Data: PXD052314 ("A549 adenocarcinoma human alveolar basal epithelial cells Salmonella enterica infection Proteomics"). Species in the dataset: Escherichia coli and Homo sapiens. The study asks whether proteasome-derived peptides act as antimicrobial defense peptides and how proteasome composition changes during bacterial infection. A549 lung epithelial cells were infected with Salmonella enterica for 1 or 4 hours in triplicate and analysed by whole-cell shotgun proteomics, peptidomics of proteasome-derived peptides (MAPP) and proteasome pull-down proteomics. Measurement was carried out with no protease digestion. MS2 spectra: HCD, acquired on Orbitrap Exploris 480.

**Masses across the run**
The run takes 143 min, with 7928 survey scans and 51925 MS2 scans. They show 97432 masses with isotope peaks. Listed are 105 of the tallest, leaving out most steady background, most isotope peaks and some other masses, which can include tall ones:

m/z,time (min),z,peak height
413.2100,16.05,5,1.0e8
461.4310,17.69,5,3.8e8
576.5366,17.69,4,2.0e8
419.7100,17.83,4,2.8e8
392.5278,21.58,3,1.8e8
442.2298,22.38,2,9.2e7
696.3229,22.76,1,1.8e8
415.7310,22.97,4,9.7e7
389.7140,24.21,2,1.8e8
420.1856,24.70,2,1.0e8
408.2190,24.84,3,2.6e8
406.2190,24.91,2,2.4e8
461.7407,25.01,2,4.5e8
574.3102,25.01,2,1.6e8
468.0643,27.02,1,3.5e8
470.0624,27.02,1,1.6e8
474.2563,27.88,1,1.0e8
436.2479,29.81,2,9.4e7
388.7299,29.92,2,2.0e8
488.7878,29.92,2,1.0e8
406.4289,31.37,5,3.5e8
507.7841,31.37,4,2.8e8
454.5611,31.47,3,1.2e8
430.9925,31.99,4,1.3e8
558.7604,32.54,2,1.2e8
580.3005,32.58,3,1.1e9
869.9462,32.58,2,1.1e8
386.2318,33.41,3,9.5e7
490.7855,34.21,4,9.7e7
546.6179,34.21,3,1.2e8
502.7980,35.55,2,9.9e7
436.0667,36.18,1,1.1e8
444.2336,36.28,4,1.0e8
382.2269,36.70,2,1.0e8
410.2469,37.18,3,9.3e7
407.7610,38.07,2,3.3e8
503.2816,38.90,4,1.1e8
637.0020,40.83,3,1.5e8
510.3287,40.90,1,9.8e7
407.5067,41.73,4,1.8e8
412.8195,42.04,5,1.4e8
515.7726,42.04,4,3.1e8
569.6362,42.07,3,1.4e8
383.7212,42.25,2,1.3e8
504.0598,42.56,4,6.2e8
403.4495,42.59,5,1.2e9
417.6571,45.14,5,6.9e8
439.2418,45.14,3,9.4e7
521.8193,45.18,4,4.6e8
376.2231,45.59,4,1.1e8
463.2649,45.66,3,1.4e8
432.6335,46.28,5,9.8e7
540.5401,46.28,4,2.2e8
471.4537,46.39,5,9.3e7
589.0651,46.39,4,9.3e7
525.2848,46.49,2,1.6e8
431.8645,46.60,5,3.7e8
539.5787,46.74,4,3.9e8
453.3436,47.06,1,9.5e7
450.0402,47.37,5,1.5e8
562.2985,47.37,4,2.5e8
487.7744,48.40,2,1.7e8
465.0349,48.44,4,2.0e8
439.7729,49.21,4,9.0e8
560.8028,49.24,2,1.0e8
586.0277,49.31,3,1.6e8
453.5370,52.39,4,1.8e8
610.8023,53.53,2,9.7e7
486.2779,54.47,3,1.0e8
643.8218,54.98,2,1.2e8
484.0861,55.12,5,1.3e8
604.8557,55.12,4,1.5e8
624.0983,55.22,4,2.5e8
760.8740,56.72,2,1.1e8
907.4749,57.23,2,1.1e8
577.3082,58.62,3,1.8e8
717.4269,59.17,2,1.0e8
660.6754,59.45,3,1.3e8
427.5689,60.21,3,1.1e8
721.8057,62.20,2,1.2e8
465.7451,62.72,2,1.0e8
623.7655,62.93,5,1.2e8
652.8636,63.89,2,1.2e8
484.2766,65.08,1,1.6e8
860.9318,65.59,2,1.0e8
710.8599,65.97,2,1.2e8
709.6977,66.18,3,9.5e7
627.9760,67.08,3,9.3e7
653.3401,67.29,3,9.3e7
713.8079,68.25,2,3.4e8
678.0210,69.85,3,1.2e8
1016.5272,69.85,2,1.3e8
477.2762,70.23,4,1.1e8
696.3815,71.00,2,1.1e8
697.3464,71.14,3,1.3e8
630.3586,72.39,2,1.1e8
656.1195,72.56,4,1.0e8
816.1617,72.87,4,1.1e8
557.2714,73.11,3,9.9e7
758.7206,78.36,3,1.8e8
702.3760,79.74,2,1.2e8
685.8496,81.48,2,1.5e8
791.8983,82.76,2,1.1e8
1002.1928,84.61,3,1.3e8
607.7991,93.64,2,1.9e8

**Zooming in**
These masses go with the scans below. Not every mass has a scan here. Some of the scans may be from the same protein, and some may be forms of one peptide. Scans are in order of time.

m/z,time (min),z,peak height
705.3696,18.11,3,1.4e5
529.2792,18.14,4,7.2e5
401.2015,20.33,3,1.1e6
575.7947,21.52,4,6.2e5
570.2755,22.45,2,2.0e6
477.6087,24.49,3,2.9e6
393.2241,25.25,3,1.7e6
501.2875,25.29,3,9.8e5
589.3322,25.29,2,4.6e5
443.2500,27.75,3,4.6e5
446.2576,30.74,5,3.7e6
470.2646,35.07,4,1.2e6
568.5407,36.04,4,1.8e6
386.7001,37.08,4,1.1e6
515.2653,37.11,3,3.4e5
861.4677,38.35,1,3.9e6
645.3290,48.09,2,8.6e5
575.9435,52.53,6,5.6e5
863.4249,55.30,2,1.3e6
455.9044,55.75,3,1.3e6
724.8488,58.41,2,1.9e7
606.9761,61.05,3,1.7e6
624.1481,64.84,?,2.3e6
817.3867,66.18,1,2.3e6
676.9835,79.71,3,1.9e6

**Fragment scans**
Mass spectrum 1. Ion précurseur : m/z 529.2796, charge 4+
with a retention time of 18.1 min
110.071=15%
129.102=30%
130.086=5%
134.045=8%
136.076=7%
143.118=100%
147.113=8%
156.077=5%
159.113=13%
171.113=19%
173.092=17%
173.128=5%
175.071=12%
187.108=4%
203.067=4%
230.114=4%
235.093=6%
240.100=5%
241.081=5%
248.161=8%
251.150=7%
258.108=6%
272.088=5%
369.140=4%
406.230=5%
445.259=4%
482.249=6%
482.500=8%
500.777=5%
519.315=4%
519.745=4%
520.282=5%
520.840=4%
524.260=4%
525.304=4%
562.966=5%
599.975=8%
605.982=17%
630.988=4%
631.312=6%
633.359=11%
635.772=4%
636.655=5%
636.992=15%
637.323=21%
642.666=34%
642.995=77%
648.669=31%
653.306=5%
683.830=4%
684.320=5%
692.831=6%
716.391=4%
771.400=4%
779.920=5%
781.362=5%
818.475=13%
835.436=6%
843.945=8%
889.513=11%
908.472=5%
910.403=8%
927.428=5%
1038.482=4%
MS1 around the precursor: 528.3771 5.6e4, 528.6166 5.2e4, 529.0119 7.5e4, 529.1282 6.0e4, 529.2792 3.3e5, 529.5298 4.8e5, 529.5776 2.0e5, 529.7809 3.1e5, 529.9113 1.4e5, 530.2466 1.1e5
Peak assignments: y1 = 147.113, y2 = 248.161, y4 = 406.230, y5 = 519.315, y6 = 633.359, y8 = 818.475, y9 = 889.513, y9++ = 445.259, y14++ = 779.920, y14+++ = 520.282, y15++ = 843.945, y15+++ = 562.966, y16++ = 908.472, y16+++ = 605.982, y17+++ = 648.669, b2 = 171.113, y1-H2O = 129.102, y1-NH3 = 130.086, y10-NH3++ = 500.777, y14-NH3++ = 771.400, y15-NH3++ = 835.436, a2 = 143.118, int. QE-CO = 230.114, int. QE-H2O = 240.100, int. QE = 258.108
Rank 1: GIQEQQRQEQAGKNLGTTK (99%)
Source protein: Adenylosuccinate synthetase isozyme 2 (ADSS2, P30520)

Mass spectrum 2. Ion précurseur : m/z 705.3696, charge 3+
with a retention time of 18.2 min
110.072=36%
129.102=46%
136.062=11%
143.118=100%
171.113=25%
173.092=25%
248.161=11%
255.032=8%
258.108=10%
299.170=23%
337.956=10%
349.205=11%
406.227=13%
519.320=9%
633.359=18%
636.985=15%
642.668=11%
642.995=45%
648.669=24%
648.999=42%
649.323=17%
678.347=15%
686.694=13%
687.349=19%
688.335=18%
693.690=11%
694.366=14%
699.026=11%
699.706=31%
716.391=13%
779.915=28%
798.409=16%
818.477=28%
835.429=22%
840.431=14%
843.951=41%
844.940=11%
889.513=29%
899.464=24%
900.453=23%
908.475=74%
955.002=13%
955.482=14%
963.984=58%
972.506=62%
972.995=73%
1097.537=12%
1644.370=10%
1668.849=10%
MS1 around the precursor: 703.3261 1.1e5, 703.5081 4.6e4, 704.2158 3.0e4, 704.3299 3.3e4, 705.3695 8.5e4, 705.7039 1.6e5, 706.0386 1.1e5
The same neutral mass as scan 1, at another charge and at about the same time. Shared peaks include scan 1's y5, y6, y8, y9, y14++, y15++, y16++ and y17+++.
Peak assignments: y2 = 248.161, y3 = 349.205, y4 = 406.227, y5 = 519.320, y6 = 633.359, y8 = 818.477, y9 = 889.513, y14++ = 779.915, y15++ = 843.951, y16++ = 908.475, y17++ = 972.506, y17+++ = 648.669, b2 = 171.113, b3 = 299.170, b7 = 840.431, b9 = 1097.537, b14++ = 798.409, y1-H2O = 129.102, y15-H2O = 1668.849, y15-NH3++ = 835.429, y16-H2O++ = 899.464, y17-NH3++ = 963.984, a2 = 143.118, precursor-NH3+++ = 699.706, int. QE = 258.108, y17+++ isotope = 648.999
Rank 1: GIQEQQRQEQAGKNLGTTK (99%)
Source protein: Adenylosuccinate synthetase isozyme 2 (ADSS2, P30520)

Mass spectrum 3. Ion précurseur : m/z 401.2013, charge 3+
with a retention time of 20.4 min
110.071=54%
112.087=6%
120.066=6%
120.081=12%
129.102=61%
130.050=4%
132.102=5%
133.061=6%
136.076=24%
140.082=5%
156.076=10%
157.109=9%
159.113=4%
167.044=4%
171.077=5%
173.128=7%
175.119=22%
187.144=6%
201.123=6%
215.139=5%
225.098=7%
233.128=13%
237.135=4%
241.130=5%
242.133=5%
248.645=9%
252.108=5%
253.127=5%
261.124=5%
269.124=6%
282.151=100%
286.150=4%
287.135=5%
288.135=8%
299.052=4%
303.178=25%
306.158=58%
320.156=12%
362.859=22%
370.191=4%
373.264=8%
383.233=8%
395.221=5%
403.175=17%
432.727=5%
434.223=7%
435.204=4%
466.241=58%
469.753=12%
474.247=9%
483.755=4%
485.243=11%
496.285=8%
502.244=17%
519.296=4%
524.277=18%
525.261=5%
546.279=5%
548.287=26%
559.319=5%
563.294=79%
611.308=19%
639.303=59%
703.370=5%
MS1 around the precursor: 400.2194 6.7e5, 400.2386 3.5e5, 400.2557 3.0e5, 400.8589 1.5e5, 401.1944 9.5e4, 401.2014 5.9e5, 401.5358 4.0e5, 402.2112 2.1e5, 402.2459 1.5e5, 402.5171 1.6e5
Peak assignments: y1 = 175.119, y2 = 303.178, y3 = 466.241, y4 = 563.294, y4++ = 282.151, y8+++ = 362.859, b3 = 403.175, b4 = 502.244, b5 = 639.303, b5++ = 320.156, y1-H2O = 157.109, y2-NH3 = 286.150, y7-NH3++ = 469.753, a4 = 474.247, a5 = 611.308, int. PY-CO = 233.128, int. VH = 237.135, int. PY = 261.124, int. MRVH = 524.277, H immonium = 110.071, R-NH3 immonium = 112.087, Y immonium = 136.076
Rank 1: DMRVHPYQR (99%)
Source protein: KH domain-containing RNA-binding protein QKI (QKI, Q96PU8)

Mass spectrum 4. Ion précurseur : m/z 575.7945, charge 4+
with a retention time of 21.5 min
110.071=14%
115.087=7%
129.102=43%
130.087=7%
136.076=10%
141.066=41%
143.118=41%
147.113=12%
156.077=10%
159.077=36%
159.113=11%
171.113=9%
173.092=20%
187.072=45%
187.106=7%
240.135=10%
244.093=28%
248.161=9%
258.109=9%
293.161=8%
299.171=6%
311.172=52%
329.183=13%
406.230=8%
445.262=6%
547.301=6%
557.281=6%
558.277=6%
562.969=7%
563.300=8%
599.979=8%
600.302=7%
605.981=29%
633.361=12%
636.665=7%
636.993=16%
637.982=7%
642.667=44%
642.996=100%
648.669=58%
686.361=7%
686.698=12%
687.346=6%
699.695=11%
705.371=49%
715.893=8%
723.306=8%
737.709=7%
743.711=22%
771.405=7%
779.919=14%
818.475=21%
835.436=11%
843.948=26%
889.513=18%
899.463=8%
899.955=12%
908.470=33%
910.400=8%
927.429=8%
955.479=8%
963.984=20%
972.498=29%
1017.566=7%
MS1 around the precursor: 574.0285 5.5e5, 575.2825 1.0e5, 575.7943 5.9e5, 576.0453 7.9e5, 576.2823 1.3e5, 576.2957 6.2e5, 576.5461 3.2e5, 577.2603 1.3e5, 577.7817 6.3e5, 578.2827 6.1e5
Relative to scan 1, this peptide measures about 186.06 Da heavier. Shared peaks include that scan's y9, y9++, y14++, y15++, y15+++, y16++, y16+++ and y17+++.
Peak assignments: y1 = 147.113, y2 = 248.161, y4 = 406.230, y6 = 633.361, y8 = 818.475, y9 = 889.513, y9++ = 445.262, y10 = 1017.566, y13++ = 715.893, y14++ = 779.919, y15++ = 843.948, y15+++ = 562.969, y16++ = 908.470, y16+++ = 605.981, y17++ = 972.498, y17+++ = 648.669, y18+++ = 686.361, y19+++ = 705.371, y20+++ = 743.711, b2 = 187.072, b3 = 244.093, y1-H2O = 129.102, y1-NH3 = 130.087, y14-NH3++ = 771.405, y15-NH3++ = 835.436, y16-H2O++ = 899.463, y16-NH3++ = 899.955, y17-NH3++ = 963.984, a2 = 159.077, int. GI-CO = 143.118, int. GI = 171.113, int. QE = 258.109, int. GIQ = 299.171, y15+++ isotope = 563.300, y18+++ isotope = 686.698
Rank 1: ADGIQEQQRQEQAGKNLGTTK (99%)
Source protein: Adenylosuccinate synthetase isozyme 2 (ADSS2, P30520)

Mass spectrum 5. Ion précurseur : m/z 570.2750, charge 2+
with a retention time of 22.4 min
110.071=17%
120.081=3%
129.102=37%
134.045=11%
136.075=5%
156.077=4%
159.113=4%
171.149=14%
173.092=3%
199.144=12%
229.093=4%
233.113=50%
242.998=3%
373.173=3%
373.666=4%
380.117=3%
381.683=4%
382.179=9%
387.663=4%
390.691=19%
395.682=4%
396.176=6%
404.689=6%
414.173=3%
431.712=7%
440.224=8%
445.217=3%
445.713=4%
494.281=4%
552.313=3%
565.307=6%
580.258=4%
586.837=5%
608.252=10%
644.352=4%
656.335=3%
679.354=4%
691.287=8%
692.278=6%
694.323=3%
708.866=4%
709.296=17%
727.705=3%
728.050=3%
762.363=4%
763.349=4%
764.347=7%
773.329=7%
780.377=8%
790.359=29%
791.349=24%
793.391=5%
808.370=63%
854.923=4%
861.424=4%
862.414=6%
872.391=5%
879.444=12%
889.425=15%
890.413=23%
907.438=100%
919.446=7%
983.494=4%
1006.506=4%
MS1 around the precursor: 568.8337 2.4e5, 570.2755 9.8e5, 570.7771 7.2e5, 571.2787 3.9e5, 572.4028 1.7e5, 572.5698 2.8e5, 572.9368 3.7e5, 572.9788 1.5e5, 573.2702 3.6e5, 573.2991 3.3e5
Peak assignments: y1 = 134.045, y2 = 233.113, b3 = 229.093, b5 = 414.173, b7 = 608.252, b8 = 709.296, b9 = 808.370, b9++ = 404.689, b10 = 907.438, b11 = 1006.506, b8-H2O = 691.287, b8-NH3 = 692.278, b9-H2O = 790.359, b9-NH3 = 791.349, b9-H2O++ = 395.682, b9-NH3++ = 396.176, b10-H2O = 889.425, b10-NH3 = 890.413, b10-H2O++ = 445.217, b10-NH3++ = 445.713, a7 = 580.258, a9 = 780.377, a10 = 879.444, int. VV-CO = 171.149, int. VV = 199.144, H immonium = 110.071
Rank 1: GGNNAGHTVVVD (99%)
Source protein: Adenylosuccinate synthetase isozyme 2 (ADSS2, P30520) (or a close relative)

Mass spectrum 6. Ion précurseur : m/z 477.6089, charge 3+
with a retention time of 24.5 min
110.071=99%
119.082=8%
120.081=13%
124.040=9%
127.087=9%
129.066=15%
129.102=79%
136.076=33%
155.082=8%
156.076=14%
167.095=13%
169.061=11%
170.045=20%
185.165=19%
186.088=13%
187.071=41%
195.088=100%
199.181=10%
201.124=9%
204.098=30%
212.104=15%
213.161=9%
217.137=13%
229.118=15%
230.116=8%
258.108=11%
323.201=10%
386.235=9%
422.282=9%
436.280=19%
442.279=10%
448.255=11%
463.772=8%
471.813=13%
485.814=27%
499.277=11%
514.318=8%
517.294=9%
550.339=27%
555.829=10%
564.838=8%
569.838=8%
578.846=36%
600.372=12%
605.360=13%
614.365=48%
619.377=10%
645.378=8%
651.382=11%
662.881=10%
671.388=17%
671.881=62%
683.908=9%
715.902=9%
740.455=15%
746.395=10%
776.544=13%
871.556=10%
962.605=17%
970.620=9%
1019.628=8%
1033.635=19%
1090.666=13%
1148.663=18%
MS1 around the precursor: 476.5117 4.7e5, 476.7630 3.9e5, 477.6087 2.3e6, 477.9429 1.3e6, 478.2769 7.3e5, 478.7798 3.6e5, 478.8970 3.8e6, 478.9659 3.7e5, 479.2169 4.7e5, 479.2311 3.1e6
Peak assignments: y2 = 204.098, b2 = 195.088, b5 = 517.294, b6 = 645.378, b6++ = 323.201, b8 = 871.556, b8++ = 436.280, b9 = 970.620, b9++ = 485.814, b10++ = 550.339, b11++ = 578.846, b12++ = 614.365, b13++ = 671.388, y2-H2O = 186.088, y2-NH3 = 187.071, y3-NH3 = 258.108, b5-H2O = 499.277, b7-H2O = 740.455, b11-H2O++ = 569.838, b12-H2O++ = 605.360, b13-NH3++ = 662.881, a2 = 167.095, int. GP-CO = 127.087, int. GA = 129.066, int. GP = 155.082, int. LV-CO = 185.165, int. VE-CO = 201.124, int. LV = 213.161, int. VE = 229.118, H immonium = 110.071
Rank 1: HGPPKKILVEGANA (99%)
Source protein: Adenylosuccinate synthetase isozyme 2 (ADSS2, P30520) (or a close relative)

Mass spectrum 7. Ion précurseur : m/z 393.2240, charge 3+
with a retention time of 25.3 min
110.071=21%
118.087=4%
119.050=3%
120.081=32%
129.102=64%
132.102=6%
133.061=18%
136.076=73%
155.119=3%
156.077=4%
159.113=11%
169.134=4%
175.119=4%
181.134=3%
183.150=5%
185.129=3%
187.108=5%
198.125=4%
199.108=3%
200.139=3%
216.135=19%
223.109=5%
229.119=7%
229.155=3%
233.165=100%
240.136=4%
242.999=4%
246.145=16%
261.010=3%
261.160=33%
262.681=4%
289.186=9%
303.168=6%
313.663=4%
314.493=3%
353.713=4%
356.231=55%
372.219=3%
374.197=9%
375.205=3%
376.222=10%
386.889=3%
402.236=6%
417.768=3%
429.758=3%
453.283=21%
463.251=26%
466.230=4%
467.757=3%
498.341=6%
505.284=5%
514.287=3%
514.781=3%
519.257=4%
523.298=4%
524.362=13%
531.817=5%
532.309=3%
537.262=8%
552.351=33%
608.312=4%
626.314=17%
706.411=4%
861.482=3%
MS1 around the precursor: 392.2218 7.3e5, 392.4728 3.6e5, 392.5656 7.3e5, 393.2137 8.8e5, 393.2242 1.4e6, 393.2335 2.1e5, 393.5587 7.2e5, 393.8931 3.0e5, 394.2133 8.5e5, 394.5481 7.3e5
Peak assignments: y3 = 289.186, y4 = 376.222, y5 = 463.251, y6 = 626.314, y6++ = 313.663, b4 = 356.231, b5 = 453.283, b6 = 552.351, y6-H2O = 608.312, int. SSK = 303.168, int. YSSK = 466.230, Y immonium = 136.076
Rank 1: KGIGPVYSSKAA (99%)
Source protein: Adenylosuccinate synthetase isozyme 2 (ADSS2, P30520)

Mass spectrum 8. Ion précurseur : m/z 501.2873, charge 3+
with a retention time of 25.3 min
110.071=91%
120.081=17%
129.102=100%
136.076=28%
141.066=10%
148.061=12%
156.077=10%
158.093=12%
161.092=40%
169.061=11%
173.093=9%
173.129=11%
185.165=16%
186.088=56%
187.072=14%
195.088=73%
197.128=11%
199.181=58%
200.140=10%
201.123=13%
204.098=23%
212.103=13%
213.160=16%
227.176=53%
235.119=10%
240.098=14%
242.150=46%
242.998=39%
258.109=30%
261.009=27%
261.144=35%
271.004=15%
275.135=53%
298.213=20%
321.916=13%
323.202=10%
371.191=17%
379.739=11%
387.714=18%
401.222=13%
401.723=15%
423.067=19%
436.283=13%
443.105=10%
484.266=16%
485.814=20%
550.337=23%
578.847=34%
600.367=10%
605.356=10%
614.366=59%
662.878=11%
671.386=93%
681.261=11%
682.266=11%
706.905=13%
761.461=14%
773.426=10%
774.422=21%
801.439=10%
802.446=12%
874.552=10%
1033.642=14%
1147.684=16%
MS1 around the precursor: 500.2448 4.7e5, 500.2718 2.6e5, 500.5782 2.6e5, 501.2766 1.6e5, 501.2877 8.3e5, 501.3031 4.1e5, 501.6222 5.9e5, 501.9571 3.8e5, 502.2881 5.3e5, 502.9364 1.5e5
Relative to scan 6, the neutral mass is about 71.04 Da heavier. The peaks in common include scan 6's b2, b8++, b9++, b10++, b11++, b12++ and b13++. Moved by the same mass: that scan's y2 to 275.135 (y3 here).
Peak assignments: y2 = 161.092, y3 = 275.135, b2 = 195.088, b7++ = 379.739, b8++ = 436.283, b9++ = 485.814, b10++ = 550.337, b11++ = 578.847, b12++ = 614.366, b13++ = 671.386, b14++ = 706.905, y3-NH3 = 258.109, b12-H2O++ = 605.356, b13-NH3++ = 662.878, H immonium = 110.071
Rank 1: HGPPKKILVEGANAA (99%)
Source protein: Adenylosuccinate synthetase isozyme 2 (ADSS2, P30520) (or a close relative)

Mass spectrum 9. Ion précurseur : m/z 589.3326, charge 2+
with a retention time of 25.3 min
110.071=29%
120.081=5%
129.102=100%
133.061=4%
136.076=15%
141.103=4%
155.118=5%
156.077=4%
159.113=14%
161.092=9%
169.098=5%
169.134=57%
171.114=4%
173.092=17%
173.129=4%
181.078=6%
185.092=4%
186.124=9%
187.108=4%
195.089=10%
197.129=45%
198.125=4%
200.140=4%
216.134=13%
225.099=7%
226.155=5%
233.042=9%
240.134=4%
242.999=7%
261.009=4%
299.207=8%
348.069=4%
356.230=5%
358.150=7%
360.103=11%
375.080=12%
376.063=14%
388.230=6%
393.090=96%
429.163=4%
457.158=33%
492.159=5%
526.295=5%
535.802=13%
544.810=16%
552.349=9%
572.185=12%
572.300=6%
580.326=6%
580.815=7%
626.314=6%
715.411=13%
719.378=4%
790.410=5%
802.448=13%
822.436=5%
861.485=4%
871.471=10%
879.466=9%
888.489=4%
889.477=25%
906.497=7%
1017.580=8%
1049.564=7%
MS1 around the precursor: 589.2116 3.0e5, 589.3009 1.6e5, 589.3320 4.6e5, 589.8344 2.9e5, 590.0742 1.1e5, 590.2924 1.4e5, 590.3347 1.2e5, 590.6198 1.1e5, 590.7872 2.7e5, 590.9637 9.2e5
Same neutral mass as scan 7, at another charge and at about the same time. Recurring here: scan 7's b4, b6 and y6.
Peak assignments: y2 = 161.092, y6 = 626.314, y8 = 822.436, y9 = 879.466, y11 = 1049.564, b2 = 186.124, b3 = 299.207, b4 = 356.230, b6 = 552.349, b7 = 715.411, b8 = 802.448, b9 = 889.477, b10 = 1017.580, b11++ = 544.810, b2-NH3 = 169.098, b9-H2O = 871.471, b11-H2O++ = 535.802, a9 = 861.485, precursor-H2O++ = 580.326, precursor-NH3++ = 580.815, Y immonium = 136.076
Rank 1: KGIGPVYSSKAA (99%)
Source protein: Adenylosuccinate synthetase isozyme 2 (ADSS2, P30520)

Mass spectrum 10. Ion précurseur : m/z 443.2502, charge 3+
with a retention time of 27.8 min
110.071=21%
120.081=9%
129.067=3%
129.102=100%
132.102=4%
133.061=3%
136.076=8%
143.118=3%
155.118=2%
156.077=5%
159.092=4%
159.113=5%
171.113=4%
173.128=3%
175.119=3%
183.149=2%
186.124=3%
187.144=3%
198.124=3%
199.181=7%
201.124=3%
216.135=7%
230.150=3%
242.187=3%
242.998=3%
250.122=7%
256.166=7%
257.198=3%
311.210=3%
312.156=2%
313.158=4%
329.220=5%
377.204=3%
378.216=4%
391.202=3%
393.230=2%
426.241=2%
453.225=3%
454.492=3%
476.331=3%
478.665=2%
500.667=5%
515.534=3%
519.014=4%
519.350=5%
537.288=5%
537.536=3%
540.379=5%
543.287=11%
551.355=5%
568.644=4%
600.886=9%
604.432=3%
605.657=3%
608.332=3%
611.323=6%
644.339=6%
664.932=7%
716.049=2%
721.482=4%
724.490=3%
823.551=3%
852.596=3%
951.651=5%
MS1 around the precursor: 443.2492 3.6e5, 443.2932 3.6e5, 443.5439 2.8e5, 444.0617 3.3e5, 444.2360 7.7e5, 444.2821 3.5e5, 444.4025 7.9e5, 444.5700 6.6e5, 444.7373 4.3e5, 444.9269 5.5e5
Peak assignments: y1 = 132.102, y7++ = 393.230, b5 = 543.287, b6 = 644.339, b7++ = 391.202, y2-H2O = 201.124, y3-H2O = 329.220, H immonium = 110.071
Rank 1: ARSLDTHVTKSL (65%)
Source protein: Tubulin--tyrosine ligase-like protein 12 (TTLL12, Q14166), if the peptide is right

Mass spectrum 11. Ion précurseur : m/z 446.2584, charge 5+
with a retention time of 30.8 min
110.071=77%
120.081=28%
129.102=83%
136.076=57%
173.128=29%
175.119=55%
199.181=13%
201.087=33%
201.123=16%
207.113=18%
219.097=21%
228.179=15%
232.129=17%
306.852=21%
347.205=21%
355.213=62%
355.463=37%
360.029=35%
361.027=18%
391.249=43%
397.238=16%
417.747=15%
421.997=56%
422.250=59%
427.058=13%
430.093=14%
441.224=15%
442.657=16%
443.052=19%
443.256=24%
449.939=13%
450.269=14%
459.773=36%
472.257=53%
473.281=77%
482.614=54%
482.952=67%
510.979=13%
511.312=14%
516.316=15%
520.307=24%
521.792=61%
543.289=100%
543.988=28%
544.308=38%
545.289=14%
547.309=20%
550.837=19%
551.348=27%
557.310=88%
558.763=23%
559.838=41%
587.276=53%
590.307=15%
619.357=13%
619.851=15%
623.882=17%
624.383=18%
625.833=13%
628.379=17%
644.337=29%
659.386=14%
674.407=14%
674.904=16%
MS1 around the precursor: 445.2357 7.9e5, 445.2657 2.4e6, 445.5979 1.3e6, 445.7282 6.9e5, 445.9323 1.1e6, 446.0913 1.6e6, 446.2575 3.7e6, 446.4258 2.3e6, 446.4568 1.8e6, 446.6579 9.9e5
Peak assignments: y1 = 175.119, y6++ = 391.249, y7++ = 459.773, y7+++ = 306.852, y8++ = 516.316, y9++ = 559.838, y10++ = 623.882, y11++ = 674.407, y11+++ = 449.939, b5 = 543.289, b6 = 644.337, y3-H2O = 450.269, b11-NH3++ = 590.307, precursor-H2O^5 = 442.657, H immonium = 110.071, y10++ isotope = 624.383, y11++ isotope = 674.904
Rank 1: ARSLDTHVTKSLHSIIRHR (99%)
Source protein: Tubulin--tyrosine ligase-like protein 12 (TTLL12, Q14166)

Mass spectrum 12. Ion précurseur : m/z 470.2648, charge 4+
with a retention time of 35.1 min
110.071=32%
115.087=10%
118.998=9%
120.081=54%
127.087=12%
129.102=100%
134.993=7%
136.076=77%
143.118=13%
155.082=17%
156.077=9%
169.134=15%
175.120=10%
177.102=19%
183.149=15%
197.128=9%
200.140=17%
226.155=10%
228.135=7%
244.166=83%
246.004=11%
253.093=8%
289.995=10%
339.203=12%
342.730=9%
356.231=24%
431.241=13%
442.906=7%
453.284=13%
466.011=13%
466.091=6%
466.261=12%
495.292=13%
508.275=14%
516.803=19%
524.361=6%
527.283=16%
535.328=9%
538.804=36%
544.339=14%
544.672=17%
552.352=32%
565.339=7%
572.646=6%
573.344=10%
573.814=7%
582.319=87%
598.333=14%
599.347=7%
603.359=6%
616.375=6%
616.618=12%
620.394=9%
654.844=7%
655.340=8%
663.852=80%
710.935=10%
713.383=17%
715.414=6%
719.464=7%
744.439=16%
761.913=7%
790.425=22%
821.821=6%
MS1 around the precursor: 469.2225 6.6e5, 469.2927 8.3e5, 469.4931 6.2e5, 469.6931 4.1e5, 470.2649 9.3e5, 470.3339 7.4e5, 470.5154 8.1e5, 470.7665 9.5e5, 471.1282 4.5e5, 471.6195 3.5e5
Against scan 9, the neutral mass is about 700.38 Da heavier. Shared peaks include that scan's b4, b6 and b7.
Peak assignments: y7 = 790.425, y8++ = 431.241, y9++ = 495.292, y10++ = 538.804, y11++ = 582.319, y12++ = 663.852, y12+++ = 442.906, y13++ = 713.383, y14++ = 761.913, y14+++ = 508.275, y15+++ = 527.283, b4 = 356.231, b5 = 453.284, b6 = 552.352, b7 = 715.414, y11-NH3++ = 573.814, y12-H2O++ = 654.844, y12-NH3++ = 655.340, b4-NH3 = 339.203, b6-NH3 = 535.328, precursor-NH3++++ = 466.011, int. GP-CO = 127.087, int. GP = 155.082, int. PV-CO = 169.134, int. PV = 197.128, int. KA = 200.140, int. GIG = 228.135, Y immonium = 136.076, precursor-NH3++++ isotope = 466.261
Rank 1: KGIGPVYSSKAARSGLRM (99%)
Source protein: Adenylosuccinate synthetase isozyme 2 (ADSS2, P30520)

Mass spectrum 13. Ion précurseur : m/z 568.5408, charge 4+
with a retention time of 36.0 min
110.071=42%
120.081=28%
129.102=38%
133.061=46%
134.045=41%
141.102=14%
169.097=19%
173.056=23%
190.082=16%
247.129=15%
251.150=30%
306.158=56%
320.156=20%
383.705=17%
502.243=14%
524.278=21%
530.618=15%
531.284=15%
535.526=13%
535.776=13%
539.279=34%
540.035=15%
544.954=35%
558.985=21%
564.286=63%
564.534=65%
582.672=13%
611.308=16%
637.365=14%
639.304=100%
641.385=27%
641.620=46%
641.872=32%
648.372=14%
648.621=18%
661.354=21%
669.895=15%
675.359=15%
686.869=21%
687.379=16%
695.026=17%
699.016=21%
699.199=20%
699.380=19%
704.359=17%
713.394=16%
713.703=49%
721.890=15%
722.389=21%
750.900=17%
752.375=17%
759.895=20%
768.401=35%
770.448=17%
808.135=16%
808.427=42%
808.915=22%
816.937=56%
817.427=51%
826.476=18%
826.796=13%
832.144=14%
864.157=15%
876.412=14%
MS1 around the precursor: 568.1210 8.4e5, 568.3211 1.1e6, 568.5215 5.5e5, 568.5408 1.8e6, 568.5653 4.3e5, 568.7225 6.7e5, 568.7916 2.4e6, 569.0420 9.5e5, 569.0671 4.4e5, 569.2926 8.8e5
Compared with scan 3, this peptide measures about 1069.55 Da heavier. Recurring here: that scan's b4, b5 and b5++.
Peak assignments: y1 = 133.061, y2 = 190.082, y9 = 876.412, y13++ = 686.869, y14++ = 768.401, y15+++ = 544.954, b4 = 502.243, b5 = 639.304, b5++ = 320.156, b19+++ = 713.703, y2-NH3 = 173.056, y14-NH3++ = 759.895, a5 = 611.308, precursor-NH3++++ = 564.286, int. MRVH = 524.278, H immonium = 110.071, precursor-NH3++++ isotope = 564.534
Rank 1: DMRVHPYQRIVTADRAATGN (90%)
Source protein: KH domain-containing RNA-binding protein QKI (QKI, Q96PU8)

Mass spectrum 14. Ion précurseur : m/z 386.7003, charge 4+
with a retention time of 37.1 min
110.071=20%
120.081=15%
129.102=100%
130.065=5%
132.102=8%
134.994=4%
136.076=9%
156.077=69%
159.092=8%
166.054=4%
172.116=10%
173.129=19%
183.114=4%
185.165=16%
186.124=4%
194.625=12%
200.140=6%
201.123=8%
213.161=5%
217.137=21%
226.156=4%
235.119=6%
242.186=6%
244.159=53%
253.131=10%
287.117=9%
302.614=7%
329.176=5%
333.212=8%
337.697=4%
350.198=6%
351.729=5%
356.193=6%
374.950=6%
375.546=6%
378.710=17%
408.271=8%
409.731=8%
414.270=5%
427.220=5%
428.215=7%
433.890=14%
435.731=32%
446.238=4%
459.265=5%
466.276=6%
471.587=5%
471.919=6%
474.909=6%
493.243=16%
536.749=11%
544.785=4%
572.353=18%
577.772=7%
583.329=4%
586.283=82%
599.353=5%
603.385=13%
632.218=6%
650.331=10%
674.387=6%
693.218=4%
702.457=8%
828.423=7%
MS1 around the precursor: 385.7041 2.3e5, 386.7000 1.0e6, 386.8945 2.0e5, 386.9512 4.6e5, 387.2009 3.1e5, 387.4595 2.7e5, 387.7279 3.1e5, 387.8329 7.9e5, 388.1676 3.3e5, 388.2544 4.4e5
Peak assignments: y4++ = 244.159, y6++ = 350.198, y7++ = 378.710, y8++ = 435.731, y9++ = 493.243, y10++ = 586.283, y11++ = 650.331, y11+++ = 433.890, y12+++ = 471.587, y8-NH3++ = 427.220, y10-NH3++ = 577.772, a2 = 217.137, W immonium = 159.092, y12+++ isotope = 471.919
Rank 1: MLKWDNGPDGRRV (99%)
Source protein: Tubulin--tyrosine ligase-like protein 12 (TTLL12, Q14166)

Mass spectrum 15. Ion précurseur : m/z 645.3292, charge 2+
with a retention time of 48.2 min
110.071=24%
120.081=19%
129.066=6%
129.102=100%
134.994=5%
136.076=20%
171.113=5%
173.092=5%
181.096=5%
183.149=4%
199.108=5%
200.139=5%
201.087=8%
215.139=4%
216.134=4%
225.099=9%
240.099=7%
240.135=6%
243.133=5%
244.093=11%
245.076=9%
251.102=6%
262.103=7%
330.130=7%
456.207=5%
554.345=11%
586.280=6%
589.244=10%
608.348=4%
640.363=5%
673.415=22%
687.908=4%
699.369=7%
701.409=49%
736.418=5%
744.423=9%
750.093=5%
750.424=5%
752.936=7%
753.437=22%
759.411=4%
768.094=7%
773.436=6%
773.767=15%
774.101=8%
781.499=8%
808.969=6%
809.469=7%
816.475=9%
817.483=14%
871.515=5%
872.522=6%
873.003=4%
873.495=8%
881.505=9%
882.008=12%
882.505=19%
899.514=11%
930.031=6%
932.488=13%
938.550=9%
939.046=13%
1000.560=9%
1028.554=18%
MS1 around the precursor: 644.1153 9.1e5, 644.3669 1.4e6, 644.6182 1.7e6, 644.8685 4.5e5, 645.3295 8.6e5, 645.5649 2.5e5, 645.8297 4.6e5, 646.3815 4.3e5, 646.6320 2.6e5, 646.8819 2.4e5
Peak assignments: y2 = 262.103, y5 = 589.244, b6 = 554.345, b7 = 701.409, b9 = 899.514, b10 = 1028.554, y2-H2O = 244.093, y2-NH3 = 245.076, b9-H2O = 881.505, a7 = 673.415, a9 = 871.515, a10 = 1000.560, int. PTEQ = 456.207, F immonium = 120.081, a9 isotope = 872.522
Rank 1: RVGIGAFPTEQD (85%)
Source protein: Adenylosuccinate synthetase isozyme 2 (ADSS2, P30520)

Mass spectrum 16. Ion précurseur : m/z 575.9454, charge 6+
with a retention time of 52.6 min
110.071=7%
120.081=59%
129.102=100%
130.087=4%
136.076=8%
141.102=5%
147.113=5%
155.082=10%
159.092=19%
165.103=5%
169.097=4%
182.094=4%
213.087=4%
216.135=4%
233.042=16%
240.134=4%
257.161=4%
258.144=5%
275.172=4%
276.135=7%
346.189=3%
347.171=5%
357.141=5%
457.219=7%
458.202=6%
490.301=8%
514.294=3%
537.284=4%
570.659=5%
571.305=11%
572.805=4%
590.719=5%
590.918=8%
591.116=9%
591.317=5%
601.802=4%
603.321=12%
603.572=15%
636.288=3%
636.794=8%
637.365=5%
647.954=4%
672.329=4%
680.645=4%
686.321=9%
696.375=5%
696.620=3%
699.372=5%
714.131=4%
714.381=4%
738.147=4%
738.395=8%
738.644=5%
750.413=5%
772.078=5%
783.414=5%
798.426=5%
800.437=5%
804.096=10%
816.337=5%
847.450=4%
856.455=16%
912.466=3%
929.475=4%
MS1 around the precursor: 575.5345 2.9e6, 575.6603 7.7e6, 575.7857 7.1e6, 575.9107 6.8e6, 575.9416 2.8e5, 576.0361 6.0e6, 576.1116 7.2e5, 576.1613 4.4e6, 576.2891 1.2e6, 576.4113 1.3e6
Peak assignments: no ion series assigned
Rank 1: unidentified

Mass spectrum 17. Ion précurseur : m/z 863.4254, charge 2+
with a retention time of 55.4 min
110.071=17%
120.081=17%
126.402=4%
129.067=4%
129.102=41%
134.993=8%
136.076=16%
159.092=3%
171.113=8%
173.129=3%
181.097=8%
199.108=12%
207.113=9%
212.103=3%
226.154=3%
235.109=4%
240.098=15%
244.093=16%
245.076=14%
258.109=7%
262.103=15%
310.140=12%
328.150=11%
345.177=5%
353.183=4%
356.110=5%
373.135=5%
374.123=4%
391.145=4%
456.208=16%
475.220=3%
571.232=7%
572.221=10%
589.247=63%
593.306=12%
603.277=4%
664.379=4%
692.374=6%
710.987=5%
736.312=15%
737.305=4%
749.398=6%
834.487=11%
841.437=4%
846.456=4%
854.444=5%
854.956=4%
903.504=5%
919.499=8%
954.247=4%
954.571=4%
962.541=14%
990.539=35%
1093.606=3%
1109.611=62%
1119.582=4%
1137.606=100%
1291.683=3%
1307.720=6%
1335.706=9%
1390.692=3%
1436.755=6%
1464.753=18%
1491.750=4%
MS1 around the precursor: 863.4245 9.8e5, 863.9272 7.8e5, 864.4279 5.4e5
Against scan 15, this peptide measures about 436.19 Da heavier. Recurring here: scan 15's y2 and y5. Shifted by that mass: scan 15's b6 to 990.539 (b10 here), b7 to 1137.606 (b11 here), b9 to 1335.706 (b13 here), b10 to 1464.753 (b14 here).
Peak assignments: y2 = 262.103, y3 = 391.145, y5 = 589.247, y6 = 736.312, y13 = 1390.692, y14 = 1491.750, b2 = 235.109, b5 = 593.306, b6 = 692.374, b7 = 749.398, b9 = 919.499, b10 = 990.539, b11 = 1137.606, b13 = 1335.706, b14 = 1464.753, y2-H2O = 244.093, y2-NH3 = 245.076, y3-H2O = 373.135, y3-NH3 = 374.123, y5-H2O = 571.232, y5-NH3 = 572.221, b11-H2O = 1119.582, a2 = 207.113, a6 = 664.379, a10 = 962.541, a11 = 1109.611, a13 = 1307.720, a14 = 1436.755, int. GA = 129.067, int. GI = 171.113, int. PT-H2O = 181.097, int. PT = 199.108, int. EQ-H2O = 240.098, int. EQ = 258.109, int. PTE-H2O = 310.140, int. PTE = 328.150, int. PTEQ = 456.208, int. FPTE = 475.220, F immonium = 120.081, Y immonium = 136.076
Rank 1: AYTTRVGIGAFPTEQD (99%)
Source protein: Adenylosuccinate synthetase isozyme 2 (ADSS2, P30520)

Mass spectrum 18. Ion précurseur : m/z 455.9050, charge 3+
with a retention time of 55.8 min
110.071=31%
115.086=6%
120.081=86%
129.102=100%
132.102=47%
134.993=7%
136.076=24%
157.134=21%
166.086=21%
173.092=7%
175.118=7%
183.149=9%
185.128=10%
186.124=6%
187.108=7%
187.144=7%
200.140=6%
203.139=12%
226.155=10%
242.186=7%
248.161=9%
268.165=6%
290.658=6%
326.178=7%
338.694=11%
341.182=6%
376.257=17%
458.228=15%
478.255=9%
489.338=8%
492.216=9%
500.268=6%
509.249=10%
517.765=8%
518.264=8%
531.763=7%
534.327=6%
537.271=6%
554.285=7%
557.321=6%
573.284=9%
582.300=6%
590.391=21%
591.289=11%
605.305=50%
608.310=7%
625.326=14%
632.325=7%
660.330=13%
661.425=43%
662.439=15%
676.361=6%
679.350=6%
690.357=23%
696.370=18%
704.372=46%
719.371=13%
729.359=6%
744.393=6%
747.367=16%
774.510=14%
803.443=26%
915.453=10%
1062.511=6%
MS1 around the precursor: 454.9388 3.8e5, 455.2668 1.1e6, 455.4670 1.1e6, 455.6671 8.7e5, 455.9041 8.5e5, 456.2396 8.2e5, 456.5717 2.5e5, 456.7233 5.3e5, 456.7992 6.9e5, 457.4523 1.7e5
Peak assignments: y1 = 132.102, y2 = 203.139, b4 = 500.268, b6 = 744.393, b8 = 915.453, b8++ = 458.228, b9 = 1062.511, b9++ = 531.763, y2-H2O = 185.128, b10-H2O++ = 573.284, H immonium = 110.071, F immonium = 120.081, Y immonium = 136.076
Rank 1: KYAHMINGFTAL (99%)
Source protein: Adenylosuccinate synthetase isozyme 2 (ADSS2, P30520)

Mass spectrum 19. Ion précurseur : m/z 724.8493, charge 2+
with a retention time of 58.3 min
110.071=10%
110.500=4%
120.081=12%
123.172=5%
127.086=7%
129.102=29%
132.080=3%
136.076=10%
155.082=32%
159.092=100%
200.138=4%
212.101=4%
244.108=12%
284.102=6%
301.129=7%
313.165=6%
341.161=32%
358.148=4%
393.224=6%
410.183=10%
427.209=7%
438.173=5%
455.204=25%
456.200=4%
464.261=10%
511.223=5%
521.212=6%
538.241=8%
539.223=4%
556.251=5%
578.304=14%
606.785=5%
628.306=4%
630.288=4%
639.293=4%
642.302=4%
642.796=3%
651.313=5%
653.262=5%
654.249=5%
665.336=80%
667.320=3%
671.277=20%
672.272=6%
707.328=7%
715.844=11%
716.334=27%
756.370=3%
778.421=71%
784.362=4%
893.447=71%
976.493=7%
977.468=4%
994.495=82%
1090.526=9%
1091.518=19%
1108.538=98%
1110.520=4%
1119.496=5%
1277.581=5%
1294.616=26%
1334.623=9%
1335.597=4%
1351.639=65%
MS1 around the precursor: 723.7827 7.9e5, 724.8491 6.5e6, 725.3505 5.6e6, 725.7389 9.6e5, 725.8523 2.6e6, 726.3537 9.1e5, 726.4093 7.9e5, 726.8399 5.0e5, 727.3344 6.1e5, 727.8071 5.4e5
Peak assignments: y3 = 393.224, y4 = 464.261, y5 = 578.304, y6 = 665.336, y7 = 778.421, y8 = 893.447, y9 = 994.495, y10 = 1108.538, y11 = 1294.616, y12 = 1351.639, b2 = 155.082, b3 = 341.161, b4 = 455.204, b5 = 556.251, b6 = 671.277, b7 = 784.362, b11++ = 606.785, y9-H2O = 976.493, y9-NH3 = 977.468, y10-H2O = 1090.526, y10-NH3 = 1091.518, y11-NH3 = 1277.581, y11-NH3++ = 639.293, y12-NH3 = 1334.623, y12-H2O++ = 667.320, b4-NH3 = 438.173, b5-H2O = 538.241, b5-NH3 = 539.223, b6-H2O = 653.262, b6-NH3 = 654.249, a2 = 127.086, a3 = 313.165, a4 = 427.209, a7 = 756.370, precursor-H2O++ = 715.844, precursor-NH3++ = 716.334, int. GW = 244.108, int. WN = 301.129, int. GWN = 358.148, F immonium = 120.081, W immonium = 159.092
Rank 1: PGWNTDISNARAF (99%)
Source protein: Adenylosuccinate synthetase isozyme 2 (ADSS2, P30520)

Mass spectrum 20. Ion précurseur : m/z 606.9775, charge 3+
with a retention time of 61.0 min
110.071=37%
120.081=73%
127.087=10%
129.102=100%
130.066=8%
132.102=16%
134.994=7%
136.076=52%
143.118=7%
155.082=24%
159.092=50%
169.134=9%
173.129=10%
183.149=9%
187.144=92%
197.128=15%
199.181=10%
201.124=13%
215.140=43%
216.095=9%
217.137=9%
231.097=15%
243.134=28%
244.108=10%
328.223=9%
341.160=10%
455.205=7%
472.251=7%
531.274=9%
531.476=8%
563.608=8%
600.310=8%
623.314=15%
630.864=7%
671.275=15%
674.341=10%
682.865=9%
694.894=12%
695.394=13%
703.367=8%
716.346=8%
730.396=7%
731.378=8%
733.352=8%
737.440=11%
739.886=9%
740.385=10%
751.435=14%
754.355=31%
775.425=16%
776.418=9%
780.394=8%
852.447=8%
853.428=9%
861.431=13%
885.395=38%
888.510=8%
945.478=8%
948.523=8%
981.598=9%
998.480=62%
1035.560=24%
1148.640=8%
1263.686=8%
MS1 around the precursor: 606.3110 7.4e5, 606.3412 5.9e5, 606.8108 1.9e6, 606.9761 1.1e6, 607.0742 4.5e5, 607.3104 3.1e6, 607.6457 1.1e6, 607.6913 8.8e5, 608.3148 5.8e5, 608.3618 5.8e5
Compared with scan 19, this peptide measures about 370.23 Da heavier. The peaks in common include that scan's b2, b3, b4 and b6. Shifted by that mass: that scan's y5 to 948.523 (y8 here), y6 to 1035.560 (y9 here), y7 to 1148.640 (y10 here), y8 to 1263.686 (y11 here).
Peak assignments: y1 = 132.102, y8 = 948.523, y9 = 1035.560, y10 = 1148.640, y11 = 1263.686, y12++ = 682.865, y13++ = 739.886, y15++ = 861.431, b2 = 155.082, b3 = 341.160, b4 = 455.205, b6 = 671.275, y2-H2O = 243.134, y12-NH3++ = 674.341, y13-NH3++ = 731.378, a2 = 127.087, F immonium = 120.081, W immonium = 159.092, y13++ isotope = 740.385
Rank 1: PGWNTDISNARAFKEL (99%)
Source protein: Adenylosuccinate synthetase isozyme 2 (ADSS2, P30520)

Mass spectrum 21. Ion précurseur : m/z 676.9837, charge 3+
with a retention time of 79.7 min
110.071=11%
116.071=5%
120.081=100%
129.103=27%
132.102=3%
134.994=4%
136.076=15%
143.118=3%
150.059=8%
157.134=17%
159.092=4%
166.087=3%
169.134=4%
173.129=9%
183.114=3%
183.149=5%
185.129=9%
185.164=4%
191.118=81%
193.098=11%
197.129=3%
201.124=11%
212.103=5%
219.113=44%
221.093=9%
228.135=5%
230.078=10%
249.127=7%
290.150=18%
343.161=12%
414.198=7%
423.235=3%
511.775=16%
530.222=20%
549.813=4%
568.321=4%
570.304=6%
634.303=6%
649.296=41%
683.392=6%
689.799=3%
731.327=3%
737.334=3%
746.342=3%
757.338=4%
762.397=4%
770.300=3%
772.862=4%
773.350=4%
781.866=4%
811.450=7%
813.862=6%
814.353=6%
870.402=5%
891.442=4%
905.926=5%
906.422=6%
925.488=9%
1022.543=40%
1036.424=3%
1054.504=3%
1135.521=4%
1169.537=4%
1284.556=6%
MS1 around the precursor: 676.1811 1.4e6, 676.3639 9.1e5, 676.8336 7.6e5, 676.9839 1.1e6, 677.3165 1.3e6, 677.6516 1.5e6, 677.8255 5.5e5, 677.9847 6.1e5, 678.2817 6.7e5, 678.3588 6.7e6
Peak assignments: y1 = 150.059, y2 = 249.127, y5 = 634.303, y6 = 762.397, y7 = 891.442, y8 = 1054.504, y9 = 1169.537, y10 = 1284.556, y13++ = 813.862, y14++ = 870.402, y15++ = 905.926, b2 = 219.113, b3 = 290.150, a2 = 191.118, int. AL-CO = 157.134, int. TV-CO = 173.129, int. TV-H2O = 183.114, int. AL = 185.129, int. TV = 201.124, int. LN = 228.135, int. ND = 230.078, int. LND = 343.161, int. ALND = 414.198, H immonium = 110.071, F immonium = 120.081, Y immonium = 136.076, y15++ isotope = 906.422
Rank 1: AFALNDLDDYEKHFTVM (99%)
Source protein: Tubulin--tyrosine ligase-like protein 12 (TTLL12, Q14166)

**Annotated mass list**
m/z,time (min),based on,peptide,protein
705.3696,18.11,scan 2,GIQEQQRQEQAGKNLGTTK,ADSS2
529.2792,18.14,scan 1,GIQEQQRQEQAGKNLGTTK,ADSS2
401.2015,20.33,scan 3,DMRVHPYQR,QKI
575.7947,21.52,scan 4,ADGIQEQQRQEQAGKNLGTTK,ADSS2
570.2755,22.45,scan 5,GGNNAGHTVVVD,ADSS2 (or a close relative)
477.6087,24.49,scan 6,HGPPKKILVEGANA,ADSS2 (or a close relative)
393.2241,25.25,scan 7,KGIGPVYSSKAA,ADSS2
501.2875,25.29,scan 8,HGPPKKILVEGANAA,ADSS2 (or a close relative)
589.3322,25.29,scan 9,KGIGPVYSSKAA,ADSS2
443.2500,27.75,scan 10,ARSLDTHVTKSL (uncertain),"TTLL12, if the peptide is right"
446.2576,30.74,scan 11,ARSLDTHVTKSLHSIIRHR,TTLL12
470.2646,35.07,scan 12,KGIGPVYSSKAARSGLRM,ADSS2
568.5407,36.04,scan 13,DMRVHPYQRIVTADRAATGN,QKI
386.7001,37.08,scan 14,MLKWDNGPDGRRV,TTLL12
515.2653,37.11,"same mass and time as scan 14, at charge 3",MLKWDNGPDGRRV,TTLL12
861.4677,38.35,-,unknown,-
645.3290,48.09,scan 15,RVGIGAFPTEQD,ADSS2
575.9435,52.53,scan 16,unknown,-
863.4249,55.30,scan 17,AYTTRVGIGAFPTEQD,ADSS2
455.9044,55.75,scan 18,KYAHMINGFTAL,ADSS2
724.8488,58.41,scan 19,PGWNTDISNARAF,ADSS2
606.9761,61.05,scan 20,PGWNTDISNARAFKEL,ADSS2
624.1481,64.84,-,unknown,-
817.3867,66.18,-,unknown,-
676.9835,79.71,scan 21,AFALNDLDDYEKHFTVM,TTLL12

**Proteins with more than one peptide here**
- Scans 1, 2, 4, 5, 6, 7, 8, 9, 12, 15, 17, 18, 19 and 20: 12 peptides of Adenylosuccinate synthetase isozyme 2 (ADSS2, P30520). These scans cover residues 62-73, 143-181, 243-257, 299-314, 347-358 and 406-421 of its 456 residues. 3 of the peptides could also come from a close relative.
- Scans 3 and 13: 2 peptides of KH domain-containing RNA-binding protein QKI (QKI, Q96PU8). These scans cover residues 322-341 of its 341 residues.
- Scans 11, 14 and 21: 3 peptides of Tubulin--tyrosine ligase-like protein 12 (TTLL12, Q14166). These scans cover residues 424-442, 499-515 and 586-598 of its 644 residues. Scan 10 may belong here too.